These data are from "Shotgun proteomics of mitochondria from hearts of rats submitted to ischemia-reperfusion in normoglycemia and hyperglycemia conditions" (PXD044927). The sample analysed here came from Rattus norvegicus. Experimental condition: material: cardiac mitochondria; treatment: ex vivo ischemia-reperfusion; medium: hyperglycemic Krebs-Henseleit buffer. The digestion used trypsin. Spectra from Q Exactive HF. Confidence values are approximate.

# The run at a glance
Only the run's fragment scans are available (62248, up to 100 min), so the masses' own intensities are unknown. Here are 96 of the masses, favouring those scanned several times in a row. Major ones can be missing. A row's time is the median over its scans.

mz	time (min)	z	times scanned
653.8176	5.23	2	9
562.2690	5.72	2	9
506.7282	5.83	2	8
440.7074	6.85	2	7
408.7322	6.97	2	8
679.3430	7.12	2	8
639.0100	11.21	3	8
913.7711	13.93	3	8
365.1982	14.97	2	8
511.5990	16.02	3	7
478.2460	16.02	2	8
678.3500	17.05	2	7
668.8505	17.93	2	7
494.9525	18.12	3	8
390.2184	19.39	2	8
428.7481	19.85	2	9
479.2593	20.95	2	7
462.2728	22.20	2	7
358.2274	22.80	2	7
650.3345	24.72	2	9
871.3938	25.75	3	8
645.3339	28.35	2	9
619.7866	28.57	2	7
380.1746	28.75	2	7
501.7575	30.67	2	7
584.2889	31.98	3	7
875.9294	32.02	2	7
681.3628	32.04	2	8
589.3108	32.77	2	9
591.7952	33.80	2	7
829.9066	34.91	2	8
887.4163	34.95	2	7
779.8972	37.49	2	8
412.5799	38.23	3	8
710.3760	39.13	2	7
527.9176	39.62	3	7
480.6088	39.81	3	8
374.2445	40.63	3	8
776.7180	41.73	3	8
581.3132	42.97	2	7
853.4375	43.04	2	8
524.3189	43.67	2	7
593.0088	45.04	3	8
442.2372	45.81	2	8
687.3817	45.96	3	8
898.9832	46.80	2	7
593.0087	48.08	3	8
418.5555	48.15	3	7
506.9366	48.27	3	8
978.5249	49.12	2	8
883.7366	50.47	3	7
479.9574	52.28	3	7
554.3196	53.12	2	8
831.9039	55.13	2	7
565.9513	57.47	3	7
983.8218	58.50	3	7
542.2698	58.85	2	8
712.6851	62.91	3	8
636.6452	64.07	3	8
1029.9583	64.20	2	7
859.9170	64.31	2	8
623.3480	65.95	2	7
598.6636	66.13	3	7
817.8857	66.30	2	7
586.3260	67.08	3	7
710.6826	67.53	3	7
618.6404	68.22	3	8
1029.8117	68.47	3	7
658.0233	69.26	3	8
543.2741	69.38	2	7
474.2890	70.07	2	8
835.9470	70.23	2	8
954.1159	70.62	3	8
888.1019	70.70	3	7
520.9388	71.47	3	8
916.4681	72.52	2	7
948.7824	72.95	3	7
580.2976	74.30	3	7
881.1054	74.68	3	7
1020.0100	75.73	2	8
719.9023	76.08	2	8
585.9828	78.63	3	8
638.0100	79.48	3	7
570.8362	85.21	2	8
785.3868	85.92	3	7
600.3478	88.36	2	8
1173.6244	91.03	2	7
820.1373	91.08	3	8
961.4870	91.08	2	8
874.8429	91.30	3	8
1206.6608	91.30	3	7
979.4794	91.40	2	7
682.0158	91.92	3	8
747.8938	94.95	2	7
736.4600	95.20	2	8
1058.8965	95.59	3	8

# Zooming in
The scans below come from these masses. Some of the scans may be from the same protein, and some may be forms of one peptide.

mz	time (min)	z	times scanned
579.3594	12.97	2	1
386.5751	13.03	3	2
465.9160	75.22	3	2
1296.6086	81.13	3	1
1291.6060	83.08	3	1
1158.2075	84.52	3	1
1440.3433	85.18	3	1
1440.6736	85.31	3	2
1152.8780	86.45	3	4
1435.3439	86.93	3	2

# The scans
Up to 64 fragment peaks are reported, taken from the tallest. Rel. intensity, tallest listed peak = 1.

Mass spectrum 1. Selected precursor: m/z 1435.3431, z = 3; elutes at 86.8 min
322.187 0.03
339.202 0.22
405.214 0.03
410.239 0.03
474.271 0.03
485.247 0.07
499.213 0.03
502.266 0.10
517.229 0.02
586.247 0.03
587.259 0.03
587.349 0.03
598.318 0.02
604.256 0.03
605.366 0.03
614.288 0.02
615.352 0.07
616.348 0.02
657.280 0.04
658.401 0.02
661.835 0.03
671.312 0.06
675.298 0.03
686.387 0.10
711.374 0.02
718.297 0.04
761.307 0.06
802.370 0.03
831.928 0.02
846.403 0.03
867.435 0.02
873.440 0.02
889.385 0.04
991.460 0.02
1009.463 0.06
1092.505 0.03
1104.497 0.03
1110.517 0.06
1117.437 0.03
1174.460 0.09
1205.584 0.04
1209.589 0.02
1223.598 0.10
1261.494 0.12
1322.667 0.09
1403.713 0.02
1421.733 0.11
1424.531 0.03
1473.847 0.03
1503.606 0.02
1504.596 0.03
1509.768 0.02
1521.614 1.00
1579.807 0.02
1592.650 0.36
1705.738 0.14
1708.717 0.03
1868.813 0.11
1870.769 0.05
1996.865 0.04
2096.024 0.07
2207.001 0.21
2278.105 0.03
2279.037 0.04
Candidates:
1) LTDADAMKYTIVVSATASDAAPLQYLAPYSGC[Nethylmaleimide]SMGEYFR picked at isotope +2 (confidence 99%)
From: ATP synthase F(1) complex subunit alpha, mitochondrial (Atp5f1a, P15999)
Ions assigned:
322.187  y2
485.247  y3
614.288  y4
671.312  y5
802.370  y6
889.385  y7
1117.437  y8
1174.460  y9
1261.494  y10
1521.614  y12
761.307  y12^2
1592.650  y13
1705.738  y14
1868.813  y15
1996.865  y16
2207.001  y18
587.259  b6
718.297  b7
846.403  b8
1009.463  b9
1110.517  b10
1223.598  b11
1322.667  b12
661.835  b12^2
1421.733  b13
711.374  b13^2
1579.807  b15
2096.024  b21
1503.606  y12-H2O
1504.596  y12-NH3
991.460  b9-H2O
1092.505  b10-H2O
1205.584  b11-H2O
1403.713  b13-H2O
831.928  b16-H2O^2
867.435  b17-H2O^2
339.202  internal PLQ
405.214  internal LQY
410.239  internal APLQ
502.266  internal PLQY
615.352  internal PLQYL
686.387  internal PLQYLA

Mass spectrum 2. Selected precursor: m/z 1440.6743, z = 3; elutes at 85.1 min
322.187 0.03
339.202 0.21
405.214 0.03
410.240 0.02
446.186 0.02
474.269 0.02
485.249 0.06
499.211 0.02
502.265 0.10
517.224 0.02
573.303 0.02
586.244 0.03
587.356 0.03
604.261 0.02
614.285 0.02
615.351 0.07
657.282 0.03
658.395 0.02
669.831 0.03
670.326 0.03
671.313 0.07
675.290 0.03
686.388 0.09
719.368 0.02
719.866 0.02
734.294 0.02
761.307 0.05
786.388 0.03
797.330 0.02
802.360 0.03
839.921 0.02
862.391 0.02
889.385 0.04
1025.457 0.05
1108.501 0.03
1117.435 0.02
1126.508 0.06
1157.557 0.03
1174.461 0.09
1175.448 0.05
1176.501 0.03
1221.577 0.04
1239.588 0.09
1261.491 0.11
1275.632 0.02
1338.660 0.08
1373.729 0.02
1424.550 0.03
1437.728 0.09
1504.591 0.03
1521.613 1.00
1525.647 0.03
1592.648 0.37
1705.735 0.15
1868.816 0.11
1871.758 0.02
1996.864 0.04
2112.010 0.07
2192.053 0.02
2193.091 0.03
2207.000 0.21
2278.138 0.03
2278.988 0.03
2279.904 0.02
Candidates:
1) LTDADAM[Oxidation]KYTIVVSATASDAAPLQYLAPYSGC[Nethylmaleimide]SMGEYFR picked at isotope +2 (confidence 99%)
From: ATP synthase F(1) complex subunit alpha, mitochondrial (Atp5f1a, P15999)
Ions assigned:
322.187  y2
485.249  y3
614.285  y4
671.313  y5
802.360  y6
889.385  y7
1117.435  y8
1174.461  y9
1261.491  y10
1424.550  y11
1521.613  y12
761.307  y12^2
1592.648  y13
1705.735  y14
1868.816  y15
1996.864  y16
2207.000  y18
734.294  b7
862.391  b8
1025.457  b9
1126.508  b10
1239.588  b11
1338.660  b12
669.831  b12^2
1437.728  b13
719.368  b13^2
2112.010  b21
1504.591  y12-NH3
1108.501  b10-H2O
1221.577  b11-H2O
1373.729  b13-CH4SO
839.921  b16-H2O^2
2192.053  b22-NH3
339.202  internal PLQ
405.214  internal LQY
410.240  internal APLQ
502.265  internal PLQY
615.351  internal PLQYL
686.388  internal PLQYLA
719.866  b13^2+i

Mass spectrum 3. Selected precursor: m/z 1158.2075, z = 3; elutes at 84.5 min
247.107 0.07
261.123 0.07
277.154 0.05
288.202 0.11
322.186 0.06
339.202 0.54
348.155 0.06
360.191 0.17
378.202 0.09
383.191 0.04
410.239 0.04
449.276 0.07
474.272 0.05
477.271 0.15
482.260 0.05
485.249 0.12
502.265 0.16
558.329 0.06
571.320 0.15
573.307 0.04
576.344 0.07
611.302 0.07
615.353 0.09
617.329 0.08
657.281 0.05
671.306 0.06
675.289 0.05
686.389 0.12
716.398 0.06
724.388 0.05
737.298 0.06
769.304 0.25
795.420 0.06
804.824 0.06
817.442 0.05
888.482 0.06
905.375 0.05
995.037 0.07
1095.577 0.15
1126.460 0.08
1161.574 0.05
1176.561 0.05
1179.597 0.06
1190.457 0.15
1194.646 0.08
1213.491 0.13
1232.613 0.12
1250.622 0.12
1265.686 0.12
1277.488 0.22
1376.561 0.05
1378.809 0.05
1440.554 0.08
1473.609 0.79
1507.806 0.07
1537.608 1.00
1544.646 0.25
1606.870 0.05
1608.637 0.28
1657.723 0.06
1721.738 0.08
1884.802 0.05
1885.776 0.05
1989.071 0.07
Candidates:
1) YTIVVSATASDAAPLQYLAPYSGC[Nethylmaleimide]SM[Oxidation]GEYFR (confidence 99%)
From: ATP synthase F(1) complex subunit alpha, mitochondrial (Atp5f1a, P15999)
Ions assigned:
322.186  y2
485.249  y3
671.306  y5
905.375  y7
1190.457  y9
1277.488  y10
1440.554  y11
1537.608  y12
769.304  y12^2
1608.637  y13
804.824  y13^2
1721.738  y14
1884.802  y15
378.202  b3
477.271  b4
576.344  b5
1179.597  b12
1250.622  b13
1126.460  y9-CH4SO
1213.491  y10-CH4SO
1376.561  y11-CH4SO
1473.609  y12-CH4SO
1544.646  y13-CH4SO
1657.723  y14-CH4SO
247.107  b2-H2O
360.191  b3-H2O
558.329  b5-H2O
716.398  b7-H2O
817.442  b8-H2O
888.482  b9-H2O
1161.574  b12-H2O
1232.613  b13-H2O
449.276  a4
261.123  internal PY
277.154  internal YL
339.202  internal PLQ
348.155  internal PYS
410.239  internal APLQ
502.265  internal PLQY
615.353  internal PLQYL
686.389  internal PLQYLA

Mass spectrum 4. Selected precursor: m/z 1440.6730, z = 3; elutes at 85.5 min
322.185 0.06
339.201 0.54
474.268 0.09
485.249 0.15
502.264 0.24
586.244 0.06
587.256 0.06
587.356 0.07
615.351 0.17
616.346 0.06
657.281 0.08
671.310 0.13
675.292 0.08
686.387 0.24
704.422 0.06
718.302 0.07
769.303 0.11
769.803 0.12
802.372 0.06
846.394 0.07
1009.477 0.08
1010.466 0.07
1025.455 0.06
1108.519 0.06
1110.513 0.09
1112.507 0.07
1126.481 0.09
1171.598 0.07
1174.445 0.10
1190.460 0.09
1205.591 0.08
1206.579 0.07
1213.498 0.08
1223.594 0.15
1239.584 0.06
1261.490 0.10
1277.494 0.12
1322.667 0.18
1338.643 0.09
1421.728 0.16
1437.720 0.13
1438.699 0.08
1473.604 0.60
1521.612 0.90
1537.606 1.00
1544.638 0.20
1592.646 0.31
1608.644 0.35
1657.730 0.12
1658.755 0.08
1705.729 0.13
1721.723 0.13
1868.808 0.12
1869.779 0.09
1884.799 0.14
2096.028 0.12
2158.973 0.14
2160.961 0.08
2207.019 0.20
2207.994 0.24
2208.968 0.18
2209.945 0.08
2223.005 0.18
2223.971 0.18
Candidates:
1) LTDADAMKYTIVVSATASDAAPLQYLAPYSGC[Nethylmaleimide]SM[Oxidation]GEYFR picked at isotope +2 (confidence 75%)
2) LTDADAMKYTIVVSATASDAAPLQ[Deamidated]YLAPYSGC[Nethylmaleimide]SM[Oxidation]GEYFR picked at isotope +1 (confidence 15%)
From: ATP synthase F(1) complex subunit alpha, mitochondrial (Atp5f1a, P15999)
Ions assigned for the first candidate:
322.185  y2
485.249  y3
671.310  y5
1190.460  y9
1277.494  y10
1537.606  y12
769.303  y12^2
1608.644  y13
1721.723  y14
1884.799  y15
2223.005  y18
587.256  b6
718.302  b7
846.394  b8
1009.477  b9
1110.513  b10
1223.594  b11
1322.667  b12
1421.728  b13
2096.028  b21
1213.498  y10-CH4SO
1473.604  y12-CH4SO
1544.638  y13-CH4SO
1657.730  y14-CH4SO
2158.973  y18-CH4SO
1205.591  b11-H2O
1206.579  b11-NH3
339.201  internal PLQ
502.264  internal PLQY
615.351  internal PLQYL
686.387  internal PLQYLA
769.803  y12^2+i

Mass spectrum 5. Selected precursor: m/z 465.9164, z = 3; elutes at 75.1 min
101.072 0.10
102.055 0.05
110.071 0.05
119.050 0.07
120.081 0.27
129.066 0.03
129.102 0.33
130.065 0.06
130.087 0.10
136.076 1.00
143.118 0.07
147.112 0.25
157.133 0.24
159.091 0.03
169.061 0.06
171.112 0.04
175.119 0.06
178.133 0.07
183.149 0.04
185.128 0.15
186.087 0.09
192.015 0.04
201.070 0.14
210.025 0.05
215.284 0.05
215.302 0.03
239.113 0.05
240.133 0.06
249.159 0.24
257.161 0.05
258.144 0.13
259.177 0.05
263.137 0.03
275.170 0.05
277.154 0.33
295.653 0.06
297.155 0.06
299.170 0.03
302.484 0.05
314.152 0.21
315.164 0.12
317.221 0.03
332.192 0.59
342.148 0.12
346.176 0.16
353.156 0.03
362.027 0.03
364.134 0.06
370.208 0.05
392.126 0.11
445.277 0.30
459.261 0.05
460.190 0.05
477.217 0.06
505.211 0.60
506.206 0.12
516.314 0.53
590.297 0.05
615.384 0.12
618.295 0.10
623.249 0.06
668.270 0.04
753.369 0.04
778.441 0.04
Candidates:
1) LYC[Nethylmaleimide]IYVAIGQK (confidence 99%)
From: ATP synthase F(1) complex subunit alpha, mitochondrial (Atp5f1a, P15999)
Ions assigned:
147.112  y1
275.170  y2
332.192  y3
445.277  y4
516.314  y5
615.384  y6
778.441  y7
277.154  b2
505.211  b3
618.295  b4
129.102  y1-H2O
130.087  y1-NH3
257.161  y2-H2O
258.144  y2-NH3
315.164  y3-NH3
249.159  a2
477.217  a3
590.297  a4
143.118  internal VA-CO
157.133  internal AI-CO
171.112  internal VA
185.128  internal AI
186.087  internal GQ
263.137  internal YV
299.170  internal IGQ
314.152  internal C[Nethylmaleimide]I-CO
342.148  internal C[Nethylmaleimide]I
364.134  internal YC[Nethylmaleimide]-CO
370.208  internal AIGQ
392.126  internal YC[Nethylmaleimide]
668.270  internal YC[Nethylmaleimide]IY
101.072  immonium Q
136.076  immonium Y

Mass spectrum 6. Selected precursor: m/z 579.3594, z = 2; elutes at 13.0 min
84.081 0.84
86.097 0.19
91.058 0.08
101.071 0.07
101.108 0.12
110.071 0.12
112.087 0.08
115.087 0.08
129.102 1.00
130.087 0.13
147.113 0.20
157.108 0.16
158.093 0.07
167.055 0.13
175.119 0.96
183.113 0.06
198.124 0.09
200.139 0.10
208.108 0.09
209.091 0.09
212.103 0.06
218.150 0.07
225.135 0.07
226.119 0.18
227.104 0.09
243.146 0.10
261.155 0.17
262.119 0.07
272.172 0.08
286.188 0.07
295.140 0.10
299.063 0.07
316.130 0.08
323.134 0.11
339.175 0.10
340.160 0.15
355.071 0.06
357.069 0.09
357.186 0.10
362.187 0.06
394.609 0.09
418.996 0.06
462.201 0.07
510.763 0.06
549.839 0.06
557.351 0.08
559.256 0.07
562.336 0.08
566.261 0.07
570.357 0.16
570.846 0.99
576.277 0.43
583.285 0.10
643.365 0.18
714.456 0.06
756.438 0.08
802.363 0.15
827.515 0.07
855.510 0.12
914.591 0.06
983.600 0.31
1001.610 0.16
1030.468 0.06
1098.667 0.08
Candidates:
1) RSTVAQLVKR (confidence 99%)
From: ATP synthase F(1) complex subunit alpha, mitochondrial (Atp5f1a, P15999)
Ions assigned:
175.119  y1
714.456  y6
914.591  y8
1001.610  y9
756.438  b7
855.510  b8
983.600  b9
157.108  y1-H2O
158.093  y1-NH3
286.188  y2-NH3
827.515  a8
570.357  parent-H2O^2
570.846  parent-NH3^2
84.081  immonium K-NH3
86.097  immonium L/I
101.071  immonium Q
101.108  immonium K
112.087  immonium R-NH3

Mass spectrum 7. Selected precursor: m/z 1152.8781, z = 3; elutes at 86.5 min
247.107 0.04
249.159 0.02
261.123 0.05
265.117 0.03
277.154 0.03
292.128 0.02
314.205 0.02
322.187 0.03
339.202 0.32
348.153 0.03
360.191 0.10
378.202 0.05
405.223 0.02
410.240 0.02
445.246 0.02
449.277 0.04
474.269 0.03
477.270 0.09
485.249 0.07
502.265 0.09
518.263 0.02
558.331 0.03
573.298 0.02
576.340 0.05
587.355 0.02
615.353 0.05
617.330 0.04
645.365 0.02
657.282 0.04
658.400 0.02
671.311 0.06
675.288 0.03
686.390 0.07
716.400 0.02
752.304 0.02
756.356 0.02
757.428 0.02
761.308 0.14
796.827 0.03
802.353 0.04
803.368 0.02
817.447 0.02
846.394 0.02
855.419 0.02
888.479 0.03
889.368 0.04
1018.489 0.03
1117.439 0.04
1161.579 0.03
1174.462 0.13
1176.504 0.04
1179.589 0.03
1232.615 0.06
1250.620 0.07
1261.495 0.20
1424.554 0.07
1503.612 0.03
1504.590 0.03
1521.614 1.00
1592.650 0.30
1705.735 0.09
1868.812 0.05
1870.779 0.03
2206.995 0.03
Relative to scan 3, this peptide measures about 15.99 Da lighter. The peaks in common include scan 3's b3, b4, b5, b12, b13, y2, y3 and y5. Shifted by that mass, divided by the ion's charge: scan 3's y9 to 1174.462, y10 to 1261.495, y11 to 1424.554, y12 to 1521.614, y12^2 to 761.308.
Candidates:
1) YTIVVSATASDAAPLQYLAPYSGC[Nethylmaleimide]SMGEYFR (confidence 99%)
From: ATP synthase F(1) complex subunit alpha, mitochondrial (Atp5f1a, P15999)
Ions assigned:
322.187  y2
485.249  y3
671.311  y5
802.353  y6
1117.439  y8
1174.462  y9
1261.495  y10
1424.554  y11
1521.614  y12
761.308  y12^2
1592.650  y13
796.827  y13^2
1705.735  y14
1868.812  y15
2206.995  y18
265.117  b2
378.202  b3
477.270  b4
576.340  b5
1179.589  b12
1250.620  b13
1503.612  y12-H2O
1504.590  y12-NH3
752.304  y12-H2O^2
247.107  b2-H2O
360.191  b3-H2O
558.331  b5-H2O
645.365  b6-H2O
716.400  b7-H2O
817.447  b8-H2O
888.479  b9-H2O
1161.579  b12-H2O
1232.615  b13-H2O
449.277  a4
249.159  internal YL-CO
261.123  internal PY
277.154  internal YL
292.128  internal QY
314.205  internal TIV
339.202  internal PLQ
348.153  internal PYS
410.240  internal APLQ
445.246  internal YLAP
502.265  internal PLQY
615.353  internal PLQYL
686.390  internal PLQYLA

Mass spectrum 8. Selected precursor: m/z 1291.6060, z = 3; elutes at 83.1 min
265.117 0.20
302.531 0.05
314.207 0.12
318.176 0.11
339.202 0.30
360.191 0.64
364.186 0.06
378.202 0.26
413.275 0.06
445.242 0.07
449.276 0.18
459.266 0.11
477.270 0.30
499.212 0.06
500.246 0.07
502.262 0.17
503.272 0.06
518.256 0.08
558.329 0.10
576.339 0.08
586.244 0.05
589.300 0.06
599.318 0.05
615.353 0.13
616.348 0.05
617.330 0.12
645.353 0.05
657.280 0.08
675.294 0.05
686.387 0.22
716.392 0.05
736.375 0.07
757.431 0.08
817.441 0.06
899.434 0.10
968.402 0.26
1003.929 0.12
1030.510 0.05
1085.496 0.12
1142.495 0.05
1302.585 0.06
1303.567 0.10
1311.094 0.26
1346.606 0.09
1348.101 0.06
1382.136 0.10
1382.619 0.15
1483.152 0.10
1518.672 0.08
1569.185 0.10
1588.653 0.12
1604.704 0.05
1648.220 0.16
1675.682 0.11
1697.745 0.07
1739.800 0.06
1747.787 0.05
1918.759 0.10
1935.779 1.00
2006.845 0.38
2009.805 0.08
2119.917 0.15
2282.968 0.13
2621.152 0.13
Candidates:
1) YTIVVSATASDAAPLQYLAPYSGC[Nethylmaleimide]SMGEYFRDNGK picked at isotope +2 (confidence 99%)
From: ATP synthase F(1) complex subunit alpha, mitochondrial (Atp5f1a, P15999)
Ions assigned:
318.176  y3
589.300  y5
736.375  y6
899.434  y7
1085.496  y9
1303.567  y11
1588.653  y13
1675.682  y14
1935.779  y16
968.402  y16^2
2006.845  y17
1003.929  y17^2
2119.917  y18
2282.968  y19
2621.152  y22
1311.094  y22^2
1346.606  y23^2
1382.136  y24^2
1483.152  y26^2
1518.672  y27^2
1569.185  y28^2
1604.704  y29^2
1648.220  y30^2
1697.745  y31^2
265.117  b2
378.202  b3
477.270  b4
576.339  b5
1918.759  y16-NH3
1302.585  y22-NH3^2
360.191  b3-H2O
459.266  b4-H2O
558.329  b5-H2O
645.353  b6-H2O
716.392  b7-H2O
817.441  b8-H2O
449.276  a4
314.207  internal TIV
339.202  internal PLQ
413.275  internal TIVV
445.242  internal YLAP
502.262  internal PLQY
686.387  internal PLQYLA

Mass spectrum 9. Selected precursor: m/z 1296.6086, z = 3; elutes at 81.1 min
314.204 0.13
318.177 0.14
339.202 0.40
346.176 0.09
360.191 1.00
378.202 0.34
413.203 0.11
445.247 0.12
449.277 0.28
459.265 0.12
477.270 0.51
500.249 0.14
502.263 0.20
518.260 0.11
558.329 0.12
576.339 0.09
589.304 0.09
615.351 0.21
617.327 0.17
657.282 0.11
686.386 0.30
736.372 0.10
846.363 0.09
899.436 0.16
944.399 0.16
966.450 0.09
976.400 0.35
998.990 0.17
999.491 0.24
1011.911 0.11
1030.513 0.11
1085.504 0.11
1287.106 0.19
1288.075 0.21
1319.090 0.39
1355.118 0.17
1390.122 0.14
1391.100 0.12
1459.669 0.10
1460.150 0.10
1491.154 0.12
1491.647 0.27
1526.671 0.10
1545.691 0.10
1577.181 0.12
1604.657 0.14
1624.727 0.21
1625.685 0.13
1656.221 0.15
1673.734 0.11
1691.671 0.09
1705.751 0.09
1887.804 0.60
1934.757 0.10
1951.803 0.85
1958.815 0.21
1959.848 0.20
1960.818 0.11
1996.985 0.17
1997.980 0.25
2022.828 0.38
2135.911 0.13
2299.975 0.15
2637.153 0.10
Candidates:
1) YTIVVSATASDAAPLQYLAPYSGC[Nethylmaleimide]SM[Oxidation]GEYFRDNGK picked at isotope +1 (confidence 99%)
From: ATP synthase F(1) complex subunit alpha, mitochondrial (Atp5f1a, P15999)
Ions assigned:
318.177  y3
589.304  y5
736.372  y6
899.436  y7
1085.504  y9
1604.657  y13
1691.671  y14
1951.803  y16
976.400  y16^2
2022.828  y17
1011.911  y17^2
2135.911  y18
2637.153  y22
1319.090  y22^2
1390.122  y24^2
1491.154  y26^2
1526.671  y27^2
1656.221  y30^2
1705.751  y31^2
378.202  b3
477.270  b4
576.339  b5
1887.804  y16-CH4SO
1934.757  y16-NH3
944.399  y16-CH4SO^2
360.191  b3-H2O
558.329  b5-H2O
449.277  a4
314.204  internal TIV
339.202  internal PLQ
502.263  internal PLQY
615.351  internal PLQYL
686.386  internal PLQYLA
1491.647  y26^2+i

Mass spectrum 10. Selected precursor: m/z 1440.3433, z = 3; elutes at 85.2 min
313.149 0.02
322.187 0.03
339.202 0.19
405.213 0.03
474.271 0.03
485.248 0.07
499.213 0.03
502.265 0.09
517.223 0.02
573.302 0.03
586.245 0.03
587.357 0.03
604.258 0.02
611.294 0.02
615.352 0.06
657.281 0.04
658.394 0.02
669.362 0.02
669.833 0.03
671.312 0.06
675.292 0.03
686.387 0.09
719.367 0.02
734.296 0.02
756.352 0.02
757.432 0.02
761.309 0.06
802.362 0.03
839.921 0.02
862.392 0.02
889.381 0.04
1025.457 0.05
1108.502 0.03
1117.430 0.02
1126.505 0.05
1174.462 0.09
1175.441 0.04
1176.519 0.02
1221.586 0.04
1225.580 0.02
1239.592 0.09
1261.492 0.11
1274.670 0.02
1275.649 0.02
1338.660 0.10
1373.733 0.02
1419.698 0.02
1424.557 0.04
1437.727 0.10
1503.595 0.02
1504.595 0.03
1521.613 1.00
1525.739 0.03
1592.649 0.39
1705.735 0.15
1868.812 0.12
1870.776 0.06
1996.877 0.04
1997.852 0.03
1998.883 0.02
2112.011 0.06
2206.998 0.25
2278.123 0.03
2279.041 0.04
Candidates:
1) LTDADAM[Oxidation]KYTIVVSATASDAAPLQYLAPYSGC[Nethylmaleimide]SMGEYFR picked at isotope +1 (confidence 99%)
From: ATP synthase F(1) complex subunit alpha, mitochondrial (Atp5f1a, P15999)
Ions assigned:
322.187  y2
485.248  y3
671.312  y5
802.362  y6
889.381  y7
1117.430  y8
1174.462  y9
1261.492  y10
1424.557  y11
1521.613  y12
761.309  y12^2
1592.649  y13
1705.735  y14
1868.812  y15
2206.998  y18
734.296  b7
862.392  b8
1025.457  b9
1126.505  b10
1239.592  b11
1338.660  b12
669.833  b12^2
1437.727  b13
719.367  b13^2
2112.011  b21
1503.595  y12-H2O
1504.595  y12-NH3
1108.502  b10-H2O
1221.586  b11-H2O
611.294  b11-H2O^2
1373.733  b13-CH4SO
1419.698  b13-H2O
839.921  b16-H2O^2
339.202  internal PLQ
405.213  internal LQY
502.265  internal PLQY
615.352  internal PLQYL
686.387  internal PLQYLA

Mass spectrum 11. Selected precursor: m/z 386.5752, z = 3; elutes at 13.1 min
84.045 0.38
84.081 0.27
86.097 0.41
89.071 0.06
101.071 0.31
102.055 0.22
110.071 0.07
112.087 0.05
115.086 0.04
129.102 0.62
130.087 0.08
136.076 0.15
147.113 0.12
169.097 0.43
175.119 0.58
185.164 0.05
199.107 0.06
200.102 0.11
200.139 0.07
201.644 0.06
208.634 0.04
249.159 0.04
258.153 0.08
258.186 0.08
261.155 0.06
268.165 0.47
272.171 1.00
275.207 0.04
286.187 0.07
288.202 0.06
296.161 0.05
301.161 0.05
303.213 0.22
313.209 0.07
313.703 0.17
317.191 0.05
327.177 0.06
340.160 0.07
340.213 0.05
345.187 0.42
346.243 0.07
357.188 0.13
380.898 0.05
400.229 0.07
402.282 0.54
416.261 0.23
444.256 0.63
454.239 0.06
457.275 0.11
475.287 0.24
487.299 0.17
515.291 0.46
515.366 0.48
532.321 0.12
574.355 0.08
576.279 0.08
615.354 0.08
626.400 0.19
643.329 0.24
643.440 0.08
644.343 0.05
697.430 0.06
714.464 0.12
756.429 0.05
The same neutral mass as scan 6, at another charge and at about the same time. Shared peaks include that scan's b7, y1 and y6.
Candidates:
1) RSTVAQLVKR (confidence 99%)
From: ATP synthase F(1) complex subunit alpha, mitochondrial (Atp5f1a, P15999)
Ions assigned:
175.119  y1
303.213  y2
402.282  y3
201.644  y3^2
515.366  y4
258.186  y4^2
714.464  y6
345.187  b3
444.256  b4
515.291  b5
258.153  b5^2
756.429  b7
286.187  y2-NH3
626.400  y5-NH3
313.703  y5-NH3^2
697.430  y6-NH3
327.177  b3-H2O
317.191  a3
416.261  a4
487.299  a5
380.898  parent-NH3^3
200.102  internal AQ
84.045  immonium Q-NH3
84.081  immonium K-NH3
86.097  immonium L/I
101.071  immonium Q
112.087  immonium R-NH3

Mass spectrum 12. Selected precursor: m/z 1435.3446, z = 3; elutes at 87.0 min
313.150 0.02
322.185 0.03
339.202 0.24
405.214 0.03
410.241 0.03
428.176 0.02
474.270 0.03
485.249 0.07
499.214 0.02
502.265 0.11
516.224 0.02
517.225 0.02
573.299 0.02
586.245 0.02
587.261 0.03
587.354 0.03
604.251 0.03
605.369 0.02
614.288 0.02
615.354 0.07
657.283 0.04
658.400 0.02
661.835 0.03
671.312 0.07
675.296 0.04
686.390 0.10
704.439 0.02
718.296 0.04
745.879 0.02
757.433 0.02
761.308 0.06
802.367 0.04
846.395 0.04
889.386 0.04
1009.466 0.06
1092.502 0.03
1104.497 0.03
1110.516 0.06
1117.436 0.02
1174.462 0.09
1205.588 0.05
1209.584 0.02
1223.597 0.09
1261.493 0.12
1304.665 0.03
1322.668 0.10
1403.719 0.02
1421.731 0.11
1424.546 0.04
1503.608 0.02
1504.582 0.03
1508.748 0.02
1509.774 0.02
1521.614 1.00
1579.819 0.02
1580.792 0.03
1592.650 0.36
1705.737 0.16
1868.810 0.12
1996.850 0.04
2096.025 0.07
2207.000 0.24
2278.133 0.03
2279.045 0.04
Candidates:
1) LTDADAMKYTIVVSATASDAAPLQYLAPYSGC[Nethylmaleimide]SMGEYFR picked at isotope +2 (confidence 99%)
From: ATP synthase F(1) complex subunit alpha, mitochondrial (Atp5f1a, P15999)
Ions assigned:
322.185  y2
485.249  y3
614.288  y4
671.312  y5
802.367  y6
889.386  y7
1117.436  y8
1174.462  y9
1261.493  y10
1424.546  y11
1521.614  y12
761.308  y12^2
1592.650  y13
1705.737  y14
1868.810  y15
1996.850  y16
2207.000  y18
516.224  b5
587.261  b6
718.296  b7
846.395  b8
1009.466  b9
1110.516  b10
1223.597  b11
1322.668  b12
661.835  b12^2
1421.731  b13
1508.748  b14
1579.819  b15
2096.025  b21
1503.608  y12-H2O
1504.582  y12-NH3
1092.502  b10-H2O
1205.588  b11-H2O
1304.665  b12-H2O
1403.719  b13-H2O
745.879  b14-H2O^2
339.202  internal PLQ
405.214  internal LQY
410.241  internal APLQ
502.265  internal PLQY
686.390  internal PLQYLA
517.225  b5+i

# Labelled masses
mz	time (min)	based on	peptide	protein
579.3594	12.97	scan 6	RSTVAQLVKR	Atp5f1a
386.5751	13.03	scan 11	RSTVAQLVKR	Atp5f1a
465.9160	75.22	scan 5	LYC[Nethylmaleimide]IYVAIGQK	Atp5f1a
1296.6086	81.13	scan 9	YTIVVSATASDAAPLQYLAPYSGC[Nethylmaleimide]SM[Oxidation]GEYFRDNGK picked at isotope +1	Atp5f1a
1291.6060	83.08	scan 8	YTIVVSATASDAAPLQYLAPYSGC[Nethylmaleimide]SMGEYFRDNGK picked at isotope +2	Atp5f1a
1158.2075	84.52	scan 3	YTIVVSATASDAAPLQYLAPYSGC[Nethylmaleimide]SM[Oxidation]GEYFR	Atp5f1a
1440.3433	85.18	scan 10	LTDADAM[Oxidation]KYTIVVSATASDAAPLQYLAPYSGC[Nethylmaleimide]SMGEYFR picked at isotope +1	Atp5f1a
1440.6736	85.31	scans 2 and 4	LTDADAM[Oxidation]KYTIVVSATASDAAPLQYLAPYSGC[Nethylmaleimide]SMGEYFR picked at isotope +2	Atp5f1a
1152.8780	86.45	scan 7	YTIVVSATASDAAPLQYLAPYSGC[Nethylmaleimide]SMGEYFR	Atp5f1a
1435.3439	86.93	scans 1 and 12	LTDADAMKYTIVVSATASDAAPLQYLAPYSGC[Nethylmaleimide]SMGEYFR picked at isotope +2	Atp5f1a

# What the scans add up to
- Scans 1, 2, 3, 4, 5, 6, 7, 8, 9, 10, 11 and 12: 5 peptides of ATP synthase F(1) complex subunit alpha, mitochondrial (Atp5f1a, P15999). These scans cover residues 242-305 of its 553 residues.